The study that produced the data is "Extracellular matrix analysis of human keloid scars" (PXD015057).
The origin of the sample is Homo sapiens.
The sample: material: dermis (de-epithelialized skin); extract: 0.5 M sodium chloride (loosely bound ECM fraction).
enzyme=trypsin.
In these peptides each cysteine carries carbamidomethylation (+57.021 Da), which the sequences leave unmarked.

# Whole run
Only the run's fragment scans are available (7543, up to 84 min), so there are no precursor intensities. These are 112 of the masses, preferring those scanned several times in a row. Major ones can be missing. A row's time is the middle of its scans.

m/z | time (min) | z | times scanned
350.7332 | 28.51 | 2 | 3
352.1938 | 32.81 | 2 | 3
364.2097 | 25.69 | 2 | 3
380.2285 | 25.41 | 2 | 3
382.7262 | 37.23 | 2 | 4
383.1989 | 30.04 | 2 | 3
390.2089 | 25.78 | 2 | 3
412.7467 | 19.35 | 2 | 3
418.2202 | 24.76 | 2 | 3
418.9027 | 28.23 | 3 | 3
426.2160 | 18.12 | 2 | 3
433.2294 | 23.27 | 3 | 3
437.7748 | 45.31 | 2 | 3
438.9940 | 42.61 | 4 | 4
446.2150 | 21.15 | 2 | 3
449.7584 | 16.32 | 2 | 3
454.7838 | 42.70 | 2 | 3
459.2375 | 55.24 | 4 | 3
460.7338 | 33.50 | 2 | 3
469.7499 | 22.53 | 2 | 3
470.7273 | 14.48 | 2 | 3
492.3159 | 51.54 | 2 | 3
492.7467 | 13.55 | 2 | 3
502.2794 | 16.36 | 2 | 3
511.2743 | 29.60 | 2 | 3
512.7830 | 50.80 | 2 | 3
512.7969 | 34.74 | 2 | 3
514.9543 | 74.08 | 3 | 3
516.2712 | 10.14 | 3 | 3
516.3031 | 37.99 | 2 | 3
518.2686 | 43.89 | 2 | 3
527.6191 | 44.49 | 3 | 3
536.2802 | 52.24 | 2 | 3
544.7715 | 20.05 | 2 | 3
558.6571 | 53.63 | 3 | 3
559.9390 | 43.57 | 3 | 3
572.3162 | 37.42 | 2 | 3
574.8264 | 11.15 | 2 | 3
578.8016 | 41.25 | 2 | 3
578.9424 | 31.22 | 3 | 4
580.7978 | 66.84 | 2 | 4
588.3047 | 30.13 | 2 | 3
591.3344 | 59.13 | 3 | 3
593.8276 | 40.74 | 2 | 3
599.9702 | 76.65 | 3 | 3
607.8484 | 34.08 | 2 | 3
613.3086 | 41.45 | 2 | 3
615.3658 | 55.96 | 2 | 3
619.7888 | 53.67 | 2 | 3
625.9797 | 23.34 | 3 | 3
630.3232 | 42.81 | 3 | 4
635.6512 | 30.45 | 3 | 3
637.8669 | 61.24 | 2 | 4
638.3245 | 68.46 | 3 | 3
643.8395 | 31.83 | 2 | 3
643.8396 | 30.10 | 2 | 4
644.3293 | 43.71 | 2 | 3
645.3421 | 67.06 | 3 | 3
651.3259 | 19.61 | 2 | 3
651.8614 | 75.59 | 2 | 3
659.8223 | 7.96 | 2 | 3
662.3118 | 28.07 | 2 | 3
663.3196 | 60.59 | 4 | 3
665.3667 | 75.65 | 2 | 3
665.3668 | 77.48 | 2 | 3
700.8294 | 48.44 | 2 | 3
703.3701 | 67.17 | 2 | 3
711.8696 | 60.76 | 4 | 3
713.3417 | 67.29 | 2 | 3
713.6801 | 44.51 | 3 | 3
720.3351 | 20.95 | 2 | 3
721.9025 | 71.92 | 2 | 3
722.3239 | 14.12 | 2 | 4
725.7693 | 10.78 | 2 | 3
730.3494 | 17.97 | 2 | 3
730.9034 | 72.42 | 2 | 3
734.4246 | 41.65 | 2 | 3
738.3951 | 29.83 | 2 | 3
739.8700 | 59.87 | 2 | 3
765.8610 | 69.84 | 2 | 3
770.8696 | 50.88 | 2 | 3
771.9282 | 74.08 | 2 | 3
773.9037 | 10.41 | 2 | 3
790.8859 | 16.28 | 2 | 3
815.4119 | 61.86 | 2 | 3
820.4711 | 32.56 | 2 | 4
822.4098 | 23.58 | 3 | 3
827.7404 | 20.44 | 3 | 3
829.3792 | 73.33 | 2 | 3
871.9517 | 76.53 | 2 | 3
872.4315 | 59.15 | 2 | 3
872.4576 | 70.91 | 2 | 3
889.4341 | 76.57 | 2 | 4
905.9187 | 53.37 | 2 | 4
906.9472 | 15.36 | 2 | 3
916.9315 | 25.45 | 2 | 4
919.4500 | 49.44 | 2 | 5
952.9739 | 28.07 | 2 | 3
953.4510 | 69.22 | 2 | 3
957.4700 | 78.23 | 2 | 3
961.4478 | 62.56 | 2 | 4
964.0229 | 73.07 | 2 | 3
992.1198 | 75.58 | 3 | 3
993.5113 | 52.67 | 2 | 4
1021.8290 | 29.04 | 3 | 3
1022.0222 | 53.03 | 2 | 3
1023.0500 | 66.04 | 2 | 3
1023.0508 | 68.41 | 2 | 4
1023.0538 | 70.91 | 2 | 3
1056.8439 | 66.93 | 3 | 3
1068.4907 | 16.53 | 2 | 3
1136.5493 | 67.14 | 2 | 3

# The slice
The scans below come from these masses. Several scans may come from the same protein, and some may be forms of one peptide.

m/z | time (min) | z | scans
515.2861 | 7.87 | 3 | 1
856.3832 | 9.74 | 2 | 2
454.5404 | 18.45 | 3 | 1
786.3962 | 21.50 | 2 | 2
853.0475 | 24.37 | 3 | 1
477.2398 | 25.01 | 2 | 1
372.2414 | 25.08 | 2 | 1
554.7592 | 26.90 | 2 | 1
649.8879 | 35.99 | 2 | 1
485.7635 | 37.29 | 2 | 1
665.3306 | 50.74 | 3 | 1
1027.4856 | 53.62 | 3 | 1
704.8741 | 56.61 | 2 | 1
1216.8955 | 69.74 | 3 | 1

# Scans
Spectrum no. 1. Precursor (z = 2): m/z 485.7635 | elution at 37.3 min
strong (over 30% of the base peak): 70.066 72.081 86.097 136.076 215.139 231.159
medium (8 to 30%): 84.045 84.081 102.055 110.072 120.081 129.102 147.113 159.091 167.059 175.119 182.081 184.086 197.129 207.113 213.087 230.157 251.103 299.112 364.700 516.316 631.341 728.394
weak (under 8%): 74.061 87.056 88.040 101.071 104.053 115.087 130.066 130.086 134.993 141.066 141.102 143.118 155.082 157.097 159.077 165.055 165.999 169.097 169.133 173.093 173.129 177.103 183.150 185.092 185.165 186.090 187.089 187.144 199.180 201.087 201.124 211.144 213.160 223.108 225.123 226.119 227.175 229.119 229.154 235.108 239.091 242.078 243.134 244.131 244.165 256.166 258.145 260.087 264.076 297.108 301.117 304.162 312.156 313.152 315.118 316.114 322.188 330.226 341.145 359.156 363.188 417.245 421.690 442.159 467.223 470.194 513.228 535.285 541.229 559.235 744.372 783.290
Top hit: ELPDVLER
Conf.: 99%
Protein: Prolyl endopeptidase (PREP, P48147)
Peak annotations: 70.066 immonium P | 72.081 immonium V | 84.045 immonium E-H2O | 86.097 immonium L/I | 88.040 immonium D | 102.055 a1 | 175.119 y1 | 183.150 int. LP-CO | 185.092 int. PD-CO | 185.165 int. VL-CO | 211.144 int. LP | 213.087 int. PD | 213.160 int. VL | 215.139 a2 | 225.123 b2-H2O | 243.134 b2 | 304.162 y2 | 312.156 int. PDV | 364.700 y6²⁺ | 417.245 y3 | 516.316 y4 | 631.341 y5 | 728.394 y6

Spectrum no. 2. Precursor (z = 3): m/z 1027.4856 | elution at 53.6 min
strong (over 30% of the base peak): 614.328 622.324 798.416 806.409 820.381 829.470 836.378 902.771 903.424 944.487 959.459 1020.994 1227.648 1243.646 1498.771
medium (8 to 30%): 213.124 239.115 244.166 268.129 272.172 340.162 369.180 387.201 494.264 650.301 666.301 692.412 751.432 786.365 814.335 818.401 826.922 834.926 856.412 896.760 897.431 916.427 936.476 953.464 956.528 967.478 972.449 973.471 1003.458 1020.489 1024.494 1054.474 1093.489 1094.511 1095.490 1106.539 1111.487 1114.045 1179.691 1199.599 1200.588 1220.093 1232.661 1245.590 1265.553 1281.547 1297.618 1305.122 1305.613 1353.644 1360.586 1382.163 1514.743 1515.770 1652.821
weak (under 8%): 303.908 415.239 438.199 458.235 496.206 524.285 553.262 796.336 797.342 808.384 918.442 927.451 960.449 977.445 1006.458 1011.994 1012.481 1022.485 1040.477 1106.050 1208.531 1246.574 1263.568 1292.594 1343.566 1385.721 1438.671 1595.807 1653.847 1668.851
Top hit: GFP(ox)GPP(ox)GP(ox)DGLP(ox)GSMGPP(ox)GTPSVDHGFLVTR
Conf.: 55%
Also possible: GFP(ox)GPP(ox)GP(ox)DGLPGSM(ox)GPP(ox)GTPSVDHGFLVTR (confidence 10%); GFP(ox)GPP(ox)GP(ox)DGLPGSMGP(ox)P(ox)GTPSVDHGFLVTR (confidence 5%)
The doubt is over which residue is modified.
Protein: Collagen alpha-1(IV) chain (COL4A1, P02462), if the peptide is right
Peak annotations (best match): 268.129 int. P(ox)GP | 369.180 int. PP(ox)GT | 415.239 y7²⁺ | 438.199 int. P(ox)GPP(ox)G | 496.206 int. PP(ox)GP(ox)D | 553.262 int. PP(ox)GTPS | 614.328 y11²⁺ | 692.412 y6 | 798.416 y15²⁺ | 818.401 y16-NH3²⁺ | 826.922 y16²⁺ | 829.470 y7 | 944.487 y8 | 959.459 y29³⁺ | 1011.994 y20-H2O²⁺ | 1012.481 y20-NH3²⁺ | 1020.994 y20²⁺ | 1040.477 b11 | 1106.050 y22²⁺ | 1220.093 y24²⁺ | 1227.648 y11 | 1305.122 y26²⁺ | 1305.613 y26²⁺ 13C | 1353.644 y27²⁺ | 1382.163 y28²⁺ | 1385.721 y13 | 1438.671 y29²⁺ | 1498.771 y14 | 1595.807 y15 | 1652.821 y16

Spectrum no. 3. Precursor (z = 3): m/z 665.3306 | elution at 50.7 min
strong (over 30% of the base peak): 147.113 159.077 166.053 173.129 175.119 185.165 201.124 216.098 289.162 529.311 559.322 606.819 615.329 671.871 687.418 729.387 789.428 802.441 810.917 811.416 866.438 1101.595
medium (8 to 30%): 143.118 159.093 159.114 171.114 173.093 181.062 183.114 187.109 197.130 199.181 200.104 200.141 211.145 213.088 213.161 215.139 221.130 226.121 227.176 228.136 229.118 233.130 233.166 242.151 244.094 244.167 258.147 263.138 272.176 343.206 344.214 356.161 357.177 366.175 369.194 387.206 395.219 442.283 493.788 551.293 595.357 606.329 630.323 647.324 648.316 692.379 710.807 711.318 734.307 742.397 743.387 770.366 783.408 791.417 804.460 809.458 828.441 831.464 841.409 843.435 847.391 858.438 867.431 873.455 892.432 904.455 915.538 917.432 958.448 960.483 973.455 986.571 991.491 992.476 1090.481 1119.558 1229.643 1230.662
Top hit: TGSQYDIQDAIDKGLVDR
Conf.: 99%
Protein: Desmoplakin (DSP, P15924)
Peak annotations: 159.077 b2 | 175.119 y1 | 344.214 y6²⁺ | 356.161 b4-H2O | 357.177 int. DIQ | 493.788 y9²⁺ | 559.322 y5 | 606.329 y11-H2O²⁺ | 606.819 y11-NH3²⁺ | 615.329 y11²⁺ | 671.871 y12²⁺ | 687.418 y6 | 729.387 y13²⁺ | 802.441 y7 | 810.917 y14²⁺ | 811.416 y14²⁺ 13C | 866.438 y15-NH3²⁺ | 915.538 y8 | 986.571 y9 | 1101.595 y10 | 1229.643 y11

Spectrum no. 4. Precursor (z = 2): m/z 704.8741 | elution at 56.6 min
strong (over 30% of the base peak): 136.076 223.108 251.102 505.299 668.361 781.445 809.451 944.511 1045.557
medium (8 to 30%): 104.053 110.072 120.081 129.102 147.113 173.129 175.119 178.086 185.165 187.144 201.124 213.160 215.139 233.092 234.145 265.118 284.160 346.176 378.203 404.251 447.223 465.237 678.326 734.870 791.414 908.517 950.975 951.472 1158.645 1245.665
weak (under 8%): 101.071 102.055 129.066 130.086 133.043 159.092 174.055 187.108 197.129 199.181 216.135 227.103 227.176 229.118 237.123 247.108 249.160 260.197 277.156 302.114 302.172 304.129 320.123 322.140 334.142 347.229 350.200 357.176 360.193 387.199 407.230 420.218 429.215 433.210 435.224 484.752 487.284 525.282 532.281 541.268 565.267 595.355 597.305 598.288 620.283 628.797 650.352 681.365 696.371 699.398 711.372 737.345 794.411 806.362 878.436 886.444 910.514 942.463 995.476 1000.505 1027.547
Top hit: YSLTYIYTGLSK
Conf.: 99%
Protein: Zinc-alpha-2-glycoprotein (AZGP1, P25311)
Peak annotations: 129.102 y1-H2O | 130.086 y1-NH3 | 136.076 immonium Y | 147.113 y1 | 173.129 int. SL-CO | 187.144 int. LT-CO | 197.129 int. LT-H2O | 201.124 int. SL | 215.139 int. LT | 216.135 y2-H2O | 223.108 a2 | 233.092 b2-H2O | 234.145 y2 | 237.123 int. TY-CO | 247.108 int. TY-H2O | 249.160 int. YI-CO | 251.102 b2 | 265.118 int. TY | 277.156 int. YI | 284.160 int. SLT-H2O | 302.172 int. SLT | 304.129 int. YTG-H2O | 322.140 int. YTG | 346.176 b3-H2O | 347.229 y3 | 360.193 int. LTY-H2O | 378.203 int. LTY | 404.251 y4 | 435.224 int. IYTG | 447.223 b4-H2O | 465.237 b4 | 487.284 y5-H2O | 505.299 y5 | 541.268 int. TYIY | 650.352 y6-H2O | 668.361 y6 | 781.445 y7 | 944.511 y8 | 1027.547 y9-H2O | 1045.557 y9 | 1158.645 y10 | 1245.665 y11

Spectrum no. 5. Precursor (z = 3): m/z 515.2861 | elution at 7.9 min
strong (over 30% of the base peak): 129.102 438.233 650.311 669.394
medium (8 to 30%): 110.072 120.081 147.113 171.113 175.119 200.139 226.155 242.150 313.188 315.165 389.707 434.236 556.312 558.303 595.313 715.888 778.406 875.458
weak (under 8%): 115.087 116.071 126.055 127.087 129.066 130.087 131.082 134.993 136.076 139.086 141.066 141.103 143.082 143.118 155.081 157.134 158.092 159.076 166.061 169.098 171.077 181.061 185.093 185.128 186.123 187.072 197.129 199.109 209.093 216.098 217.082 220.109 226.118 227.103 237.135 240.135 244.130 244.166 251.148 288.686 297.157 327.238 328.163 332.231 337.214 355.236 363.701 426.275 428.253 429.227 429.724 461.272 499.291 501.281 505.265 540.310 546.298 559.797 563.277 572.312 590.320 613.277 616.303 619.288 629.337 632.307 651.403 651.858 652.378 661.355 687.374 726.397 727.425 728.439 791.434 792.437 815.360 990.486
Top hit: LGAIAKDPKSETGTR
Conf.: 99%
Protein: Collagen alpha-2(VI) chain (COL6A2, P12110)
Peak annotations: 129.066 int. GA | 131.082 int. TG-CO | 141.066 int. TG-H2O | 143.118 a2 | 157.134 int. AI-CO | 158.092 y1-NH3 | 159.076 int. TG | 171.113 b2 | 175.119 y1 | 185.128 int. AI | 200.139 int. AK | 217.082 int. SE | 226.155 int. PK | 242.150 b3 | 244.130 int. KD | 313.188 int. PKS | 315.165 int. AKD | 327.238 a4 | 355.236 b4 | 389.707 y7²⁺ | 426.275 b5 | 428.253 int. IAKD | 429.227 y8-H2O²⁺ | 429.724 y8-NH3²⁺ | 434.236 y4 | 438.233 y8²⁺ | 559.797 y10²⁺ | 563.277 y5 | 595.313 y11²⁺ | 650.311 y6 | 651.858 y12²⁺ | 669.394 b7 | 687.374 y13²⁺ | 715.888 y14²⁺ | 778.406 y7 | 875.458 y8 | 990.486 y9

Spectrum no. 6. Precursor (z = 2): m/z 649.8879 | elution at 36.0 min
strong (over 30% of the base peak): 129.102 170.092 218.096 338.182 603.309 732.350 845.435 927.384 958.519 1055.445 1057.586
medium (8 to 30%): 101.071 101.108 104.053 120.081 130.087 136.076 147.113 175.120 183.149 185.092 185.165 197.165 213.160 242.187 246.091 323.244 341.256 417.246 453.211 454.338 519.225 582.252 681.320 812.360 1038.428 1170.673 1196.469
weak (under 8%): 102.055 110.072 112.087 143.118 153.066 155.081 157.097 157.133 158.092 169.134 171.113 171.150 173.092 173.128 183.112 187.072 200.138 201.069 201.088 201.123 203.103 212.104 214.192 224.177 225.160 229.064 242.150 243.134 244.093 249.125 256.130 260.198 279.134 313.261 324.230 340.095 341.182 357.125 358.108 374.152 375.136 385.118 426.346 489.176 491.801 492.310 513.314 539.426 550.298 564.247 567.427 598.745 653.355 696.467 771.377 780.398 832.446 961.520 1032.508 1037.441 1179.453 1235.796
Top hit: KLVILEGELER
Conf.: 99%
Protein: Tropomyosin beta chain (TPM2, P07951) (or a close relative)
Peak annotations: 101.108 a1 | 102.055 immonium E | 112.087 immonium R-NH3 | 158.092 y1-NH3 | 175.120 y1 | 214.192 a2 | 224.177 b2-H2O | 225.160 b2-NH3 | 242.187 b2 | 313.261 a3 | 323.244 b3-H2O | 324.230 b3-NH3 | 341.256 b3 | 417.246 y3 | 426.346 a4 | 454.338 b4 | 539.426 a5 | 567.427 b5 | 603.309 y5 | 696.467 b6 | 732.350 y6 | 845.435 y7 | 958.519 y8 | 1057.586 y9 | 1170.673 y10
Likely interfering peptide: NMQDMVEDYR (2+), giving 246.091 b2 | 338.182 y2 | 374.152 b3 | 453.211 y3 | 489.176 b4 | 582.252 y4 | 681.320 y5 | 812.360 y6 | 927.384 y7 | 1055.445 y8

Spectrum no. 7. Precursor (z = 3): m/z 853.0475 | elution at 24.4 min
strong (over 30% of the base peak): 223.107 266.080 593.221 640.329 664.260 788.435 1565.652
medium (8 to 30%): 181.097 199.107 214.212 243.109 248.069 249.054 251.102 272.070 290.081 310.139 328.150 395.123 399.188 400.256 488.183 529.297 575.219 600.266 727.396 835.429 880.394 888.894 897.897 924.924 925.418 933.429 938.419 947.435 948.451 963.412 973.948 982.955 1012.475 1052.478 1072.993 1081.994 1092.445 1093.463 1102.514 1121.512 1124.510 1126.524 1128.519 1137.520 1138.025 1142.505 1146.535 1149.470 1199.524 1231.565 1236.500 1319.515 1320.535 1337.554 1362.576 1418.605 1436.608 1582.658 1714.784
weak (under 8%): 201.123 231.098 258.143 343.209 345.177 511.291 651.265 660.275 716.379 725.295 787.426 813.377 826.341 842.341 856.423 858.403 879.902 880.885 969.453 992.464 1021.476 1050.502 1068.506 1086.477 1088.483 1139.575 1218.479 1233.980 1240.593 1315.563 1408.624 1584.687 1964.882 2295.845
Top hit: SYSCQVTHEGSTVEKTVAPTECS
Conf.: 99%
Protein: Immunoglobulin lambda-1 light chain (P0DOX8) (or a close relative)
Peak annotations: 181.097 int. PT-H2O | 199.107 int. PT | 201.123 int. VT | 223.107 a2 | 231.098 int. TE | 248.069 y2-H2O | 251.102 b2 | 258.143 int. EK | 266.080 y2 | 272.070 int. EC-H2O | 290.081 int. EC | 310.139 a3 | 328.150 int. PTE | 345.177 int. GSTV | 395.123 y3 | 399.188 int. APTE | 400.256 int. KTVA | 488.183 int. PTEC | 575.219 y5-H2O | 593.221 y5 | 660.275 b12-H2O²⁺ | 664.260 y6 | 725.295 b6 | 826.341 b7 | 888.894 b16-H2O²⁺ | 897.897 b16²⁺ | 938.419 b17-H2O²⁺ | 947.435 b17²⁺ | 963.412 b8 | 973.948 b18-H2O²⁺ | 982.955 b18²⁺ | 992.464 y9 | 1021.476 y19-H2O²⁺ | 1072.993 b20-H2O²⁺ | 1081.994 b20²⁺ | 1092.445 b9 | 1121.512 y10 | 1137.520 b21-H2O²⁺ | 1138.025 b21-NH3²⁺ | 1146.535 b21²⁺ | 1149.470 b10 | 1218.479 b11-H2O | 1236.500 b11 | 1319.515 b12-H2O | 1320.535 b12-NH3 | 1337.554 b12 | 1408.624 a13 | 1418.605 b13-H2O | 1436.608 b13 | 1565.652 b14 | 1714.784 y16-NH3 | 1964.882 b18

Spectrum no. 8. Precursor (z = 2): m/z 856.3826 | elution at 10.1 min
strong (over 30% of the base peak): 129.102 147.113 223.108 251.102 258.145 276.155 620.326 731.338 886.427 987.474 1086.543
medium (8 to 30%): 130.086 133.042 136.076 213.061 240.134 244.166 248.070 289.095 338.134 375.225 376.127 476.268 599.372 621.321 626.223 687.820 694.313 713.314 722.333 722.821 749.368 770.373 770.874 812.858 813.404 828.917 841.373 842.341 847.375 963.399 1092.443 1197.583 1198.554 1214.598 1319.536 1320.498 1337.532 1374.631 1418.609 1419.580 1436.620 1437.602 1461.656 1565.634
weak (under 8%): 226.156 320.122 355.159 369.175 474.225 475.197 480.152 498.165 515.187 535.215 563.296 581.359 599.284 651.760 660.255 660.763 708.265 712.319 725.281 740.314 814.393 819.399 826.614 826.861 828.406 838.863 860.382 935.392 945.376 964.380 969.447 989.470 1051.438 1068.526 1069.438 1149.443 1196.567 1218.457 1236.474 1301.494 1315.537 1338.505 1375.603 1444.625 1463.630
Compared with scan 7, the neutral mass is about 845.37 Da lighter. Recurring here: scan 7's b2, b6, b8, b9, b12, b13 and b14.
Top hit: SYSCQVTHEGSTVEK
Conf.: 99%
Protein: Immunoglobulin lambda-1 light chain (P0DOX8) (or a close relative)
Peak annotations: 129.102 y1-H2O | 130.086 y1-NH3 | 133.042 immonium C(cam) | 136.076 immonium Y | 147.113 y1 | 223.108 a2 | 248.070 int. SC | 251.102 b2 | 258.145 y2-H2O | 276.155 y2 | 289.095 int. CQ | 320.122 b3-H2O | 338.134 b3 | 375.225 y3 | 376.127 int. SCQ | 475.197 int. SCQV | 476.268 y4 | 480.152 b4-H2O | 498.165 b4 | 563.296 y5 | 599.284 y11-NH3²⁺ | 620.326 y6 | 626.223 b5 | 660.763 b12-NH3²⁺ | 687.820 y12²⁺ | 708.265 b6-NH3 | 722.333 y13-H2O²⁺ | 722.821 y13-NH3²⁺ | 725.281 b6 | 731.338 y13²⁺ | 749.368 y7 | 812.858 y14²⁺ | 847.375 precursor-H2O²⁺ | 886.427 y8 | 945.376 b8-H2O | 963.399 b8 | 987.474 y9 | 1068.526 y10-H2O | 1086.543 y10 | 1092.443 b9 | 1197.583 y11-NH3 | 1214.598 y11 | 1319.536 b12-H2O | 1320.498 b12-NH3 | 1337.532 b12 | 1374.631 y12 | 1418.609 b13-H2O | 1419.580 b13-NH3 | 1436.620 b13 | 1444.625 y13-NH3 | 1461.656 y13 | 1565.634 b14

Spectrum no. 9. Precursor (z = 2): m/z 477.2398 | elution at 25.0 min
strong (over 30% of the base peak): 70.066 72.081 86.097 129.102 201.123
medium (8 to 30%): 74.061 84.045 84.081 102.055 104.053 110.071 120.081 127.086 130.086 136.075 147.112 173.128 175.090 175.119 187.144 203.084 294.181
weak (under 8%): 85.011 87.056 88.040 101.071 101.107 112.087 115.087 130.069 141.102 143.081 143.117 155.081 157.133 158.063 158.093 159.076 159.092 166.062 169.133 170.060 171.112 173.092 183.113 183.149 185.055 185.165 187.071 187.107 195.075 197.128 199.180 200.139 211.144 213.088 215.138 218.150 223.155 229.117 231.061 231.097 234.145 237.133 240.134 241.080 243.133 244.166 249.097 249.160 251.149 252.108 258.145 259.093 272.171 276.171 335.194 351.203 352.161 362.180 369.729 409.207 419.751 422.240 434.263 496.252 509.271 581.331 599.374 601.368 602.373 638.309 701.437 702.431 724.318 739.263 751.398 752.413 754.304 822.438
Top hit: MAIESAGFK
Conf.: 99%
Protein: Calpain-1 catalytic subunit (CAPN1, P07384)
Peak annotations: 84.045 immonium E-H2O | 84.081 immonium K-NH3 | 86.097 immonium L/I | 101.107 immonium K | 102.055 immonium E | 104.053 immonium M | 120.081 immonium F | 129.102 y1-H2O | 130.086 y1-NH3 | 147.112 y1 | 175.090 a2 | 203.084 b2 | 276.171 y2-H2O | 294.181 y2 | 351.203 y3 | 422.240 y4 | 509.271 y5 | 638.309 y6 | 751.398 y7 | 822.438 y8

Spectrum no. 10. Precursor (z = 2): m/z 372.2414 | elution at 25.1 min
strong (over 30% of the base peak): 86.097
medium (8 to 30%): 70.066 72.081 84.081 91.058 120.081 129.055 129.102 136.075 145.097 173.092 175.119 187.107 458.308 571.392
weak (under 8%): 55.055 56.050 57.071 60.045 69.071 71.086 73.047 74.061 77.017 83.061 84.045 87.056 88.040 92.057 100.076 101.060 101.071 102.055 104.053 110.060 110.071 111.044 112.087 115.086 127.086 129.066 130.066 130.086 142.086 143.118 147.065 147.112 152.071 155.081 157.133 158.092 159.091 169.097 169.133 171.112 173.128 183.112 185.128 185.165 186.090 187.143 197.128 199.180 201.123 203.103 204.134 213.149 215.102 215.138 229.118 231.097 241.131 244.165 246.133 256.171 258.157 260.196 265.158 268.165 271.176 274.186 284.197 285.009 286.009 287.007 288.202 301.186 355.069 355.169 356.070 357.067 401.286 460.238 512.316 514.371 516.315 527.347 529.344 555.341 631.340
Top hit: ATIGLIR
Conf.: 99%
Protein: Junction plakoglobin (JUP, P14923)
Peak annotations: 74.061 immonium T | 86.097 immonium L/I | 112.087 immonium R-NH3 | 145.097 a2 | 155.081 b2-H2O | 158.092 y1-NH3 | 173.092 b2 | 175.119 y1 | 268.165 b3-H2O | 271.176 y2-NH3 | 284.197 int. IGL | 288.202 y2 | 401.286 y3 | 458.308 y4 | 571.392 y5

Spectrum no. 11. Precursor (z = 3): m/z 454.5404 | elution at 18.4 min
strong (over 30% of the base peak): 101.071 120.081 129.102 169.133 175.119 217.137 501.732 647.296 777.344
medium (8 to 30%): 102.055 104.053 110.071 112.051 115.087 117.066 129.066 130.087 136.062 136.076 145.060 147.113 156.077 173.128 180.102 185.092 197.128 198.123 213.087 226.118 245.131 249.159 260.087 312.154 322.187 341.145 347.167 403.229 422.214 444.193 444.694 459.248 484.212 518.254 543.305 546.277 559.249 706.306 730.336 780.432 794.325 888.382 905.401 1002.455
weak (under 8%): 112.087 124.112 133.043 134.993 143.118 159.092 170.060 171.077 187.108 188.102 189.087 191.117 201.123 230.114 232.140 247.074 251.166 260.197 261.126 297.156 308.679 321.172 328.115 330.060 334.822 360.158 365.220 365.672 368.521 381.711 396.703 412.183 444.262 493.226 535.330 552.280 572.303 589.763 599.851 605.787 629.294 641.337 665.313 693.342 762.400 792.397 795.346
Top hit: LMDPQACSHFR
Conf.: 99%
Protein: Chymase (CMA1, P23946)
Peak annotations: 101.071 immonium Q | 104.053 immonium M | 110.071 immonium H | 112.087 immonium R-NH3 | 120.081 immonium F | 133.043 immonium C(cam) | 175.119 y1 | 217.137 a2 | 245.131 b2 | 297.156 int. PQA | 322.187 y2 | 334.822 y8³⁺ | 341.145 int. DPQ | 360.158 b3 | 412.183 int. DPQA | 444.694 y7-NH3²⁺ | 459.248 y3 | 501.732 y8²⁺ | 546.277 y4 | 559.249 y9²⁺ | 706.306 y5 | 777.344 y6 | 888.382 y7-NH3 | 905.401 y7 | 1002.455 y8

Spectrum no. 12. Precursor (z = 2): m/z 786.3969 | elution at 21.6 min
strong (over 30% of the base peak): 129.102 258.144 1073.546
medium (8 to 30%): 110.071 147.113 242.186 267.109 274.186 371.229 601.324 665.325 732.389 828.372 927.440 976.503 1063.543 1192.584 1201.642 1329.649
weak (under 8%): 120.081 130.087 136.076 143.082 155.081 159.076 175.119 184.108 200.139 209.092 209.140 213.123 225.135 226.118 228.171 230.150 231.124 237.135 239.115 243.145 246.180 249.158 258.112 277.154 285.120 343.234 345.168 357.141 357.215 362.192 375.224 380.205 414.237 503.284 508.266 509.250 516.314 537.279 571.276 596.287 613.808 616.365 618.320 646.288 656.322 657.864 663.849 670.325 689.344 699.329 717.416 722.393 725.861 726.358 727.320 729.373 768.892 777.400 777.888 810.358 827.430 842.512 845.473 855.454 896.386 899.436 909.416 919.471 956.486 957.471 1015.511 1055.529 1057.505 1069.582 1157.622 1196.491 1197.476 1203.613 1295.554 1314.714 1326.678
Top hit: NKHESMISELEVR
Conf.: 99%
Protein: Myosin-11 (MYH11, P35749)
Peak annotations: 110.071 immonium H | 175.119 y1 | 225.135 b2-H2O | 226.118 b2-NH3 | 243.145 b2 | 274.186 y2 | 362.192 b3-H2O | 380.205 b3 | 414.237 y7-H2O²⁺ | 509.250 b4 | 516.314 y4 | 596.287 b5 | 656.322 y11-H2O²⁺ | 665.325 y11²⁺ | 699.329 a6 | 727.320 b6 | 729.373 y12²⁺ | 732.389 y6 | 777.400 precursor-H2O²⁺ | 777.888 precursor-NH3²⁺ | 845.473 y7 | 899.436 a8 | 909.416 b8-H2O | 927.440 b8 | 976.503 y8 | 1063.543 y9 | 1192.584 y10 | 1329.649 y11

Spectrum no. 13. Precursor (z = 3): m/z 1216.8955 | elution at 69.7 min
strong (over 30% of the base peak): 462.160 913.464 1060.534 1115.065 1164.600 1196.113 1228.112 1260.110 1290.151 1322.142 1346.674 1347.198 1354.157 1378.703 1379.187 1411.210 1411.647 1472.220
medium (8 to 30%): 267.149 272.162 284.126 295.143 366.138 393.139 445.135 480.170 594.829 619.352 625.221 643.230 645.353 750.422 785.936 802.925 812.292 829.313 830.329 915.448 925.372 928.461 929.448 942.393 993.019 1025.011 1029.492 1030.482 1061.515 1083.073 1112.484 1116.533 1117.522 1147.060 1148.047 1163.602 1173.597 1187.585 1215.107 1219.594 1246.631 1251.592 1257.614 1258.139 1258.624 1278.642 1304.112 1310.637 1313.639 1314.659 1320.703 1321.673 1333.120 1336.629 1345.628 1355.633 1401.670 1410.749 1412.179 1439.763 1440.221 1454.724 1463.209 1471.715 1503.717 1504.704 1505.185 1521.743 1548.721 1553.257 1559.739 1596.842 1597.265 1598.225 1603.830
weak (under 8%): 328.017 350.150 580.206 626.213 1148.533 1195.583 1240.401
Top hit: NDYSYWLSTPEPM(ox)PM(ox)SM(ox)APITGENIRPFISR
Conf.: 5%
Also possible: NDYSYWLSTPEP(ox)MPM(ox)SM(ox)APITGENIRPFISR (confidence 5%); NDYSYWLSTPEPM(ox)P(ox)MSM(ox)APITGENIRPFISR (confidence 5%); NDYSYWLSTPEPM(ox)P(ox)M(ox)SMAPITGENIRPFISR (confidence 5%)
The doubt is over which residue is modified.
Protein: Collagen alpha-1(IV) chain (COL4A1, P02462), if the peptide is right
Peak annotations (best match): 393.139 b3 | 462.160 b4-H2O | 480.170 b4 | 594.829 y10²⁺ | 619.352 y5 | 625.221 b5-H2O | 626.213 b5-NH3 | 643.230 b5 | 645.353 y11²⁺ | 750.422 y13²⁺ | 785.936 y14²⁺ | 812.292 b6-NH3 | 829.313 b6 | 925.372 b7-NH3 | 942.393 b7 | 993.019 y18-CH4SO²⁺ | 1025.011 y18²⁺ | 1112.484 b9-H2O | 1115.065 y20-CH4SO²⁺ | 1147.060 y20²⁺ | 1228.112 y22-CH4SO²⁺ | 1251.592 y22-NH3²⁺ | 1260.110 y22²⁺ | 1310.637 y23²⁺ | 1322.142 y24-CH4SO²⁺ | 1345.628 y24-NH3²⁺ | 1354.157 y24²⁺ | 1401.670 y25-H2O²⁺ | 1503.717 y26²⁺

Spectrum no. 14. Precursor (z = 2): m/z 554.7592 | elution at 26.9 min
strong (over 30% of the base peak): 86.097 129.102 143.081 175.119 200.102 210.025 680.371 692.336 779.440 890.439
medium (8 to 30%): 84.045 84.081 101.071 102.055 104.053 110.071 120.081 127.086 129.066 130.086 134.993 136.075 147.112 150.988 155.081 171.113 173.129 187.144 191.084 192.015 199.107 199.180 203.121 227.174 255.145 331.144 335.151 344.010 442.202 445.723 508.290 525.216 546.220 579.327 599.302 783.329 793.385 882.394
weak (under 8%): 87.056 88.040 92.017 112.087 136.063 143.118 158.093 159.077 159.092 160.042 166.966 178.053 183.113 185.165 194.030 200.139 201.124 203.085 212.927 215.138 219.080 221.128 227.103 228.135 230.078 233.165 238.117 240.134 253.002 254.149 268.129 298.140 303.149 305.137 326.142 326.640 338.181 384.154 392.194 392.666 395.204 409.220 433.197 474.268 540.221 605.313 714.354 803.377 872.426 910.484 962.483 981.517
Top hit: SMPTSMALDR
Conf.: 99%
Protein: Phosphoglucomutase-like protein 5 (PGM5, Q15124)
Peak annotations: 86.097 immonium L/I | 88.040 immonium D | 104.053 immonium M | 112.087 immonium R-NH3 | 158.093 y1-NH3 | 175.119 y1 | 191.084 a2 | 219.080 b2 | 445.723 y8²⁺ | 474.268 y4 | 605.313 y5 | 692.336 y6 | 793.385 y7 | 872.426 y8-H2O | 890.439 y8

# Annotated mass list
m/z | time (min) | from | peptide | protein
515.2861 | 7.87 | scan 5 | LGAIAKDPKSETGTR | COL6A2
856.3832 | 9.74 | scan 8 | SYSCQVTHEGSTVEK | Immunoglobulin lambda-1 light chain (P0DOX8) (or a close relative)
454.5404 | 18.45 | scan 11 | LMDPQACSHFR | CMA1
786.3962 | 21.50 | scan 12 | NKHESMISELEVR | MYH11
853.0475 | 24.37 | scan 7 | SYSCQVTHEGSTVEKTVAPTECS | Immunoglobulin lambda-1 light chain (P0DOX8) (or a close relative)
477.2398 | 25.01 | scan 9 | MAIESAGFK | CAPN1
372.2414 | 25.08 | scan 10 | ATIGLIR | JUP
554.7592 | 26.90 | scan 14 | SMPTSMALDR | PGM5
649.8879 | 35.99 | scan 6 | KLVILEGELER | TPM2 (or a close relative)
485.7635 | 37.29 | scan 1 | ELPDVLER | PREP
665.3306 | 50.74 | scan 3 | TGSQYDIQDAIDKGLVDR | DSP
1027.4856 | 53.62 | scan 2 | GFP(ox)GPP(ox)GP(ox)DGLP(ox)GSMGPP(ox)GTPSVDHGFLVTR (uncertain) | COL4A1, if the peptide is right
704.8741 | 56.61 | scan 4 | YSLTYIYTGLSK | AZGP1
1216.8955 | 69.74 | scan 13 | NDYSYWLSTPEPM(ox)PM(ox)SM(ox)APITGENIRPFISR (only a guess) | COL4A1, if the peptide is right

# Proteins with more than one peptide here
- Scans 7 and 8: 2 peptides of Immunoglobulin lambda-1 light chain (P0DOX8). These scans cover residues 194-216 of its 216 residues. Each could also come from a close relative.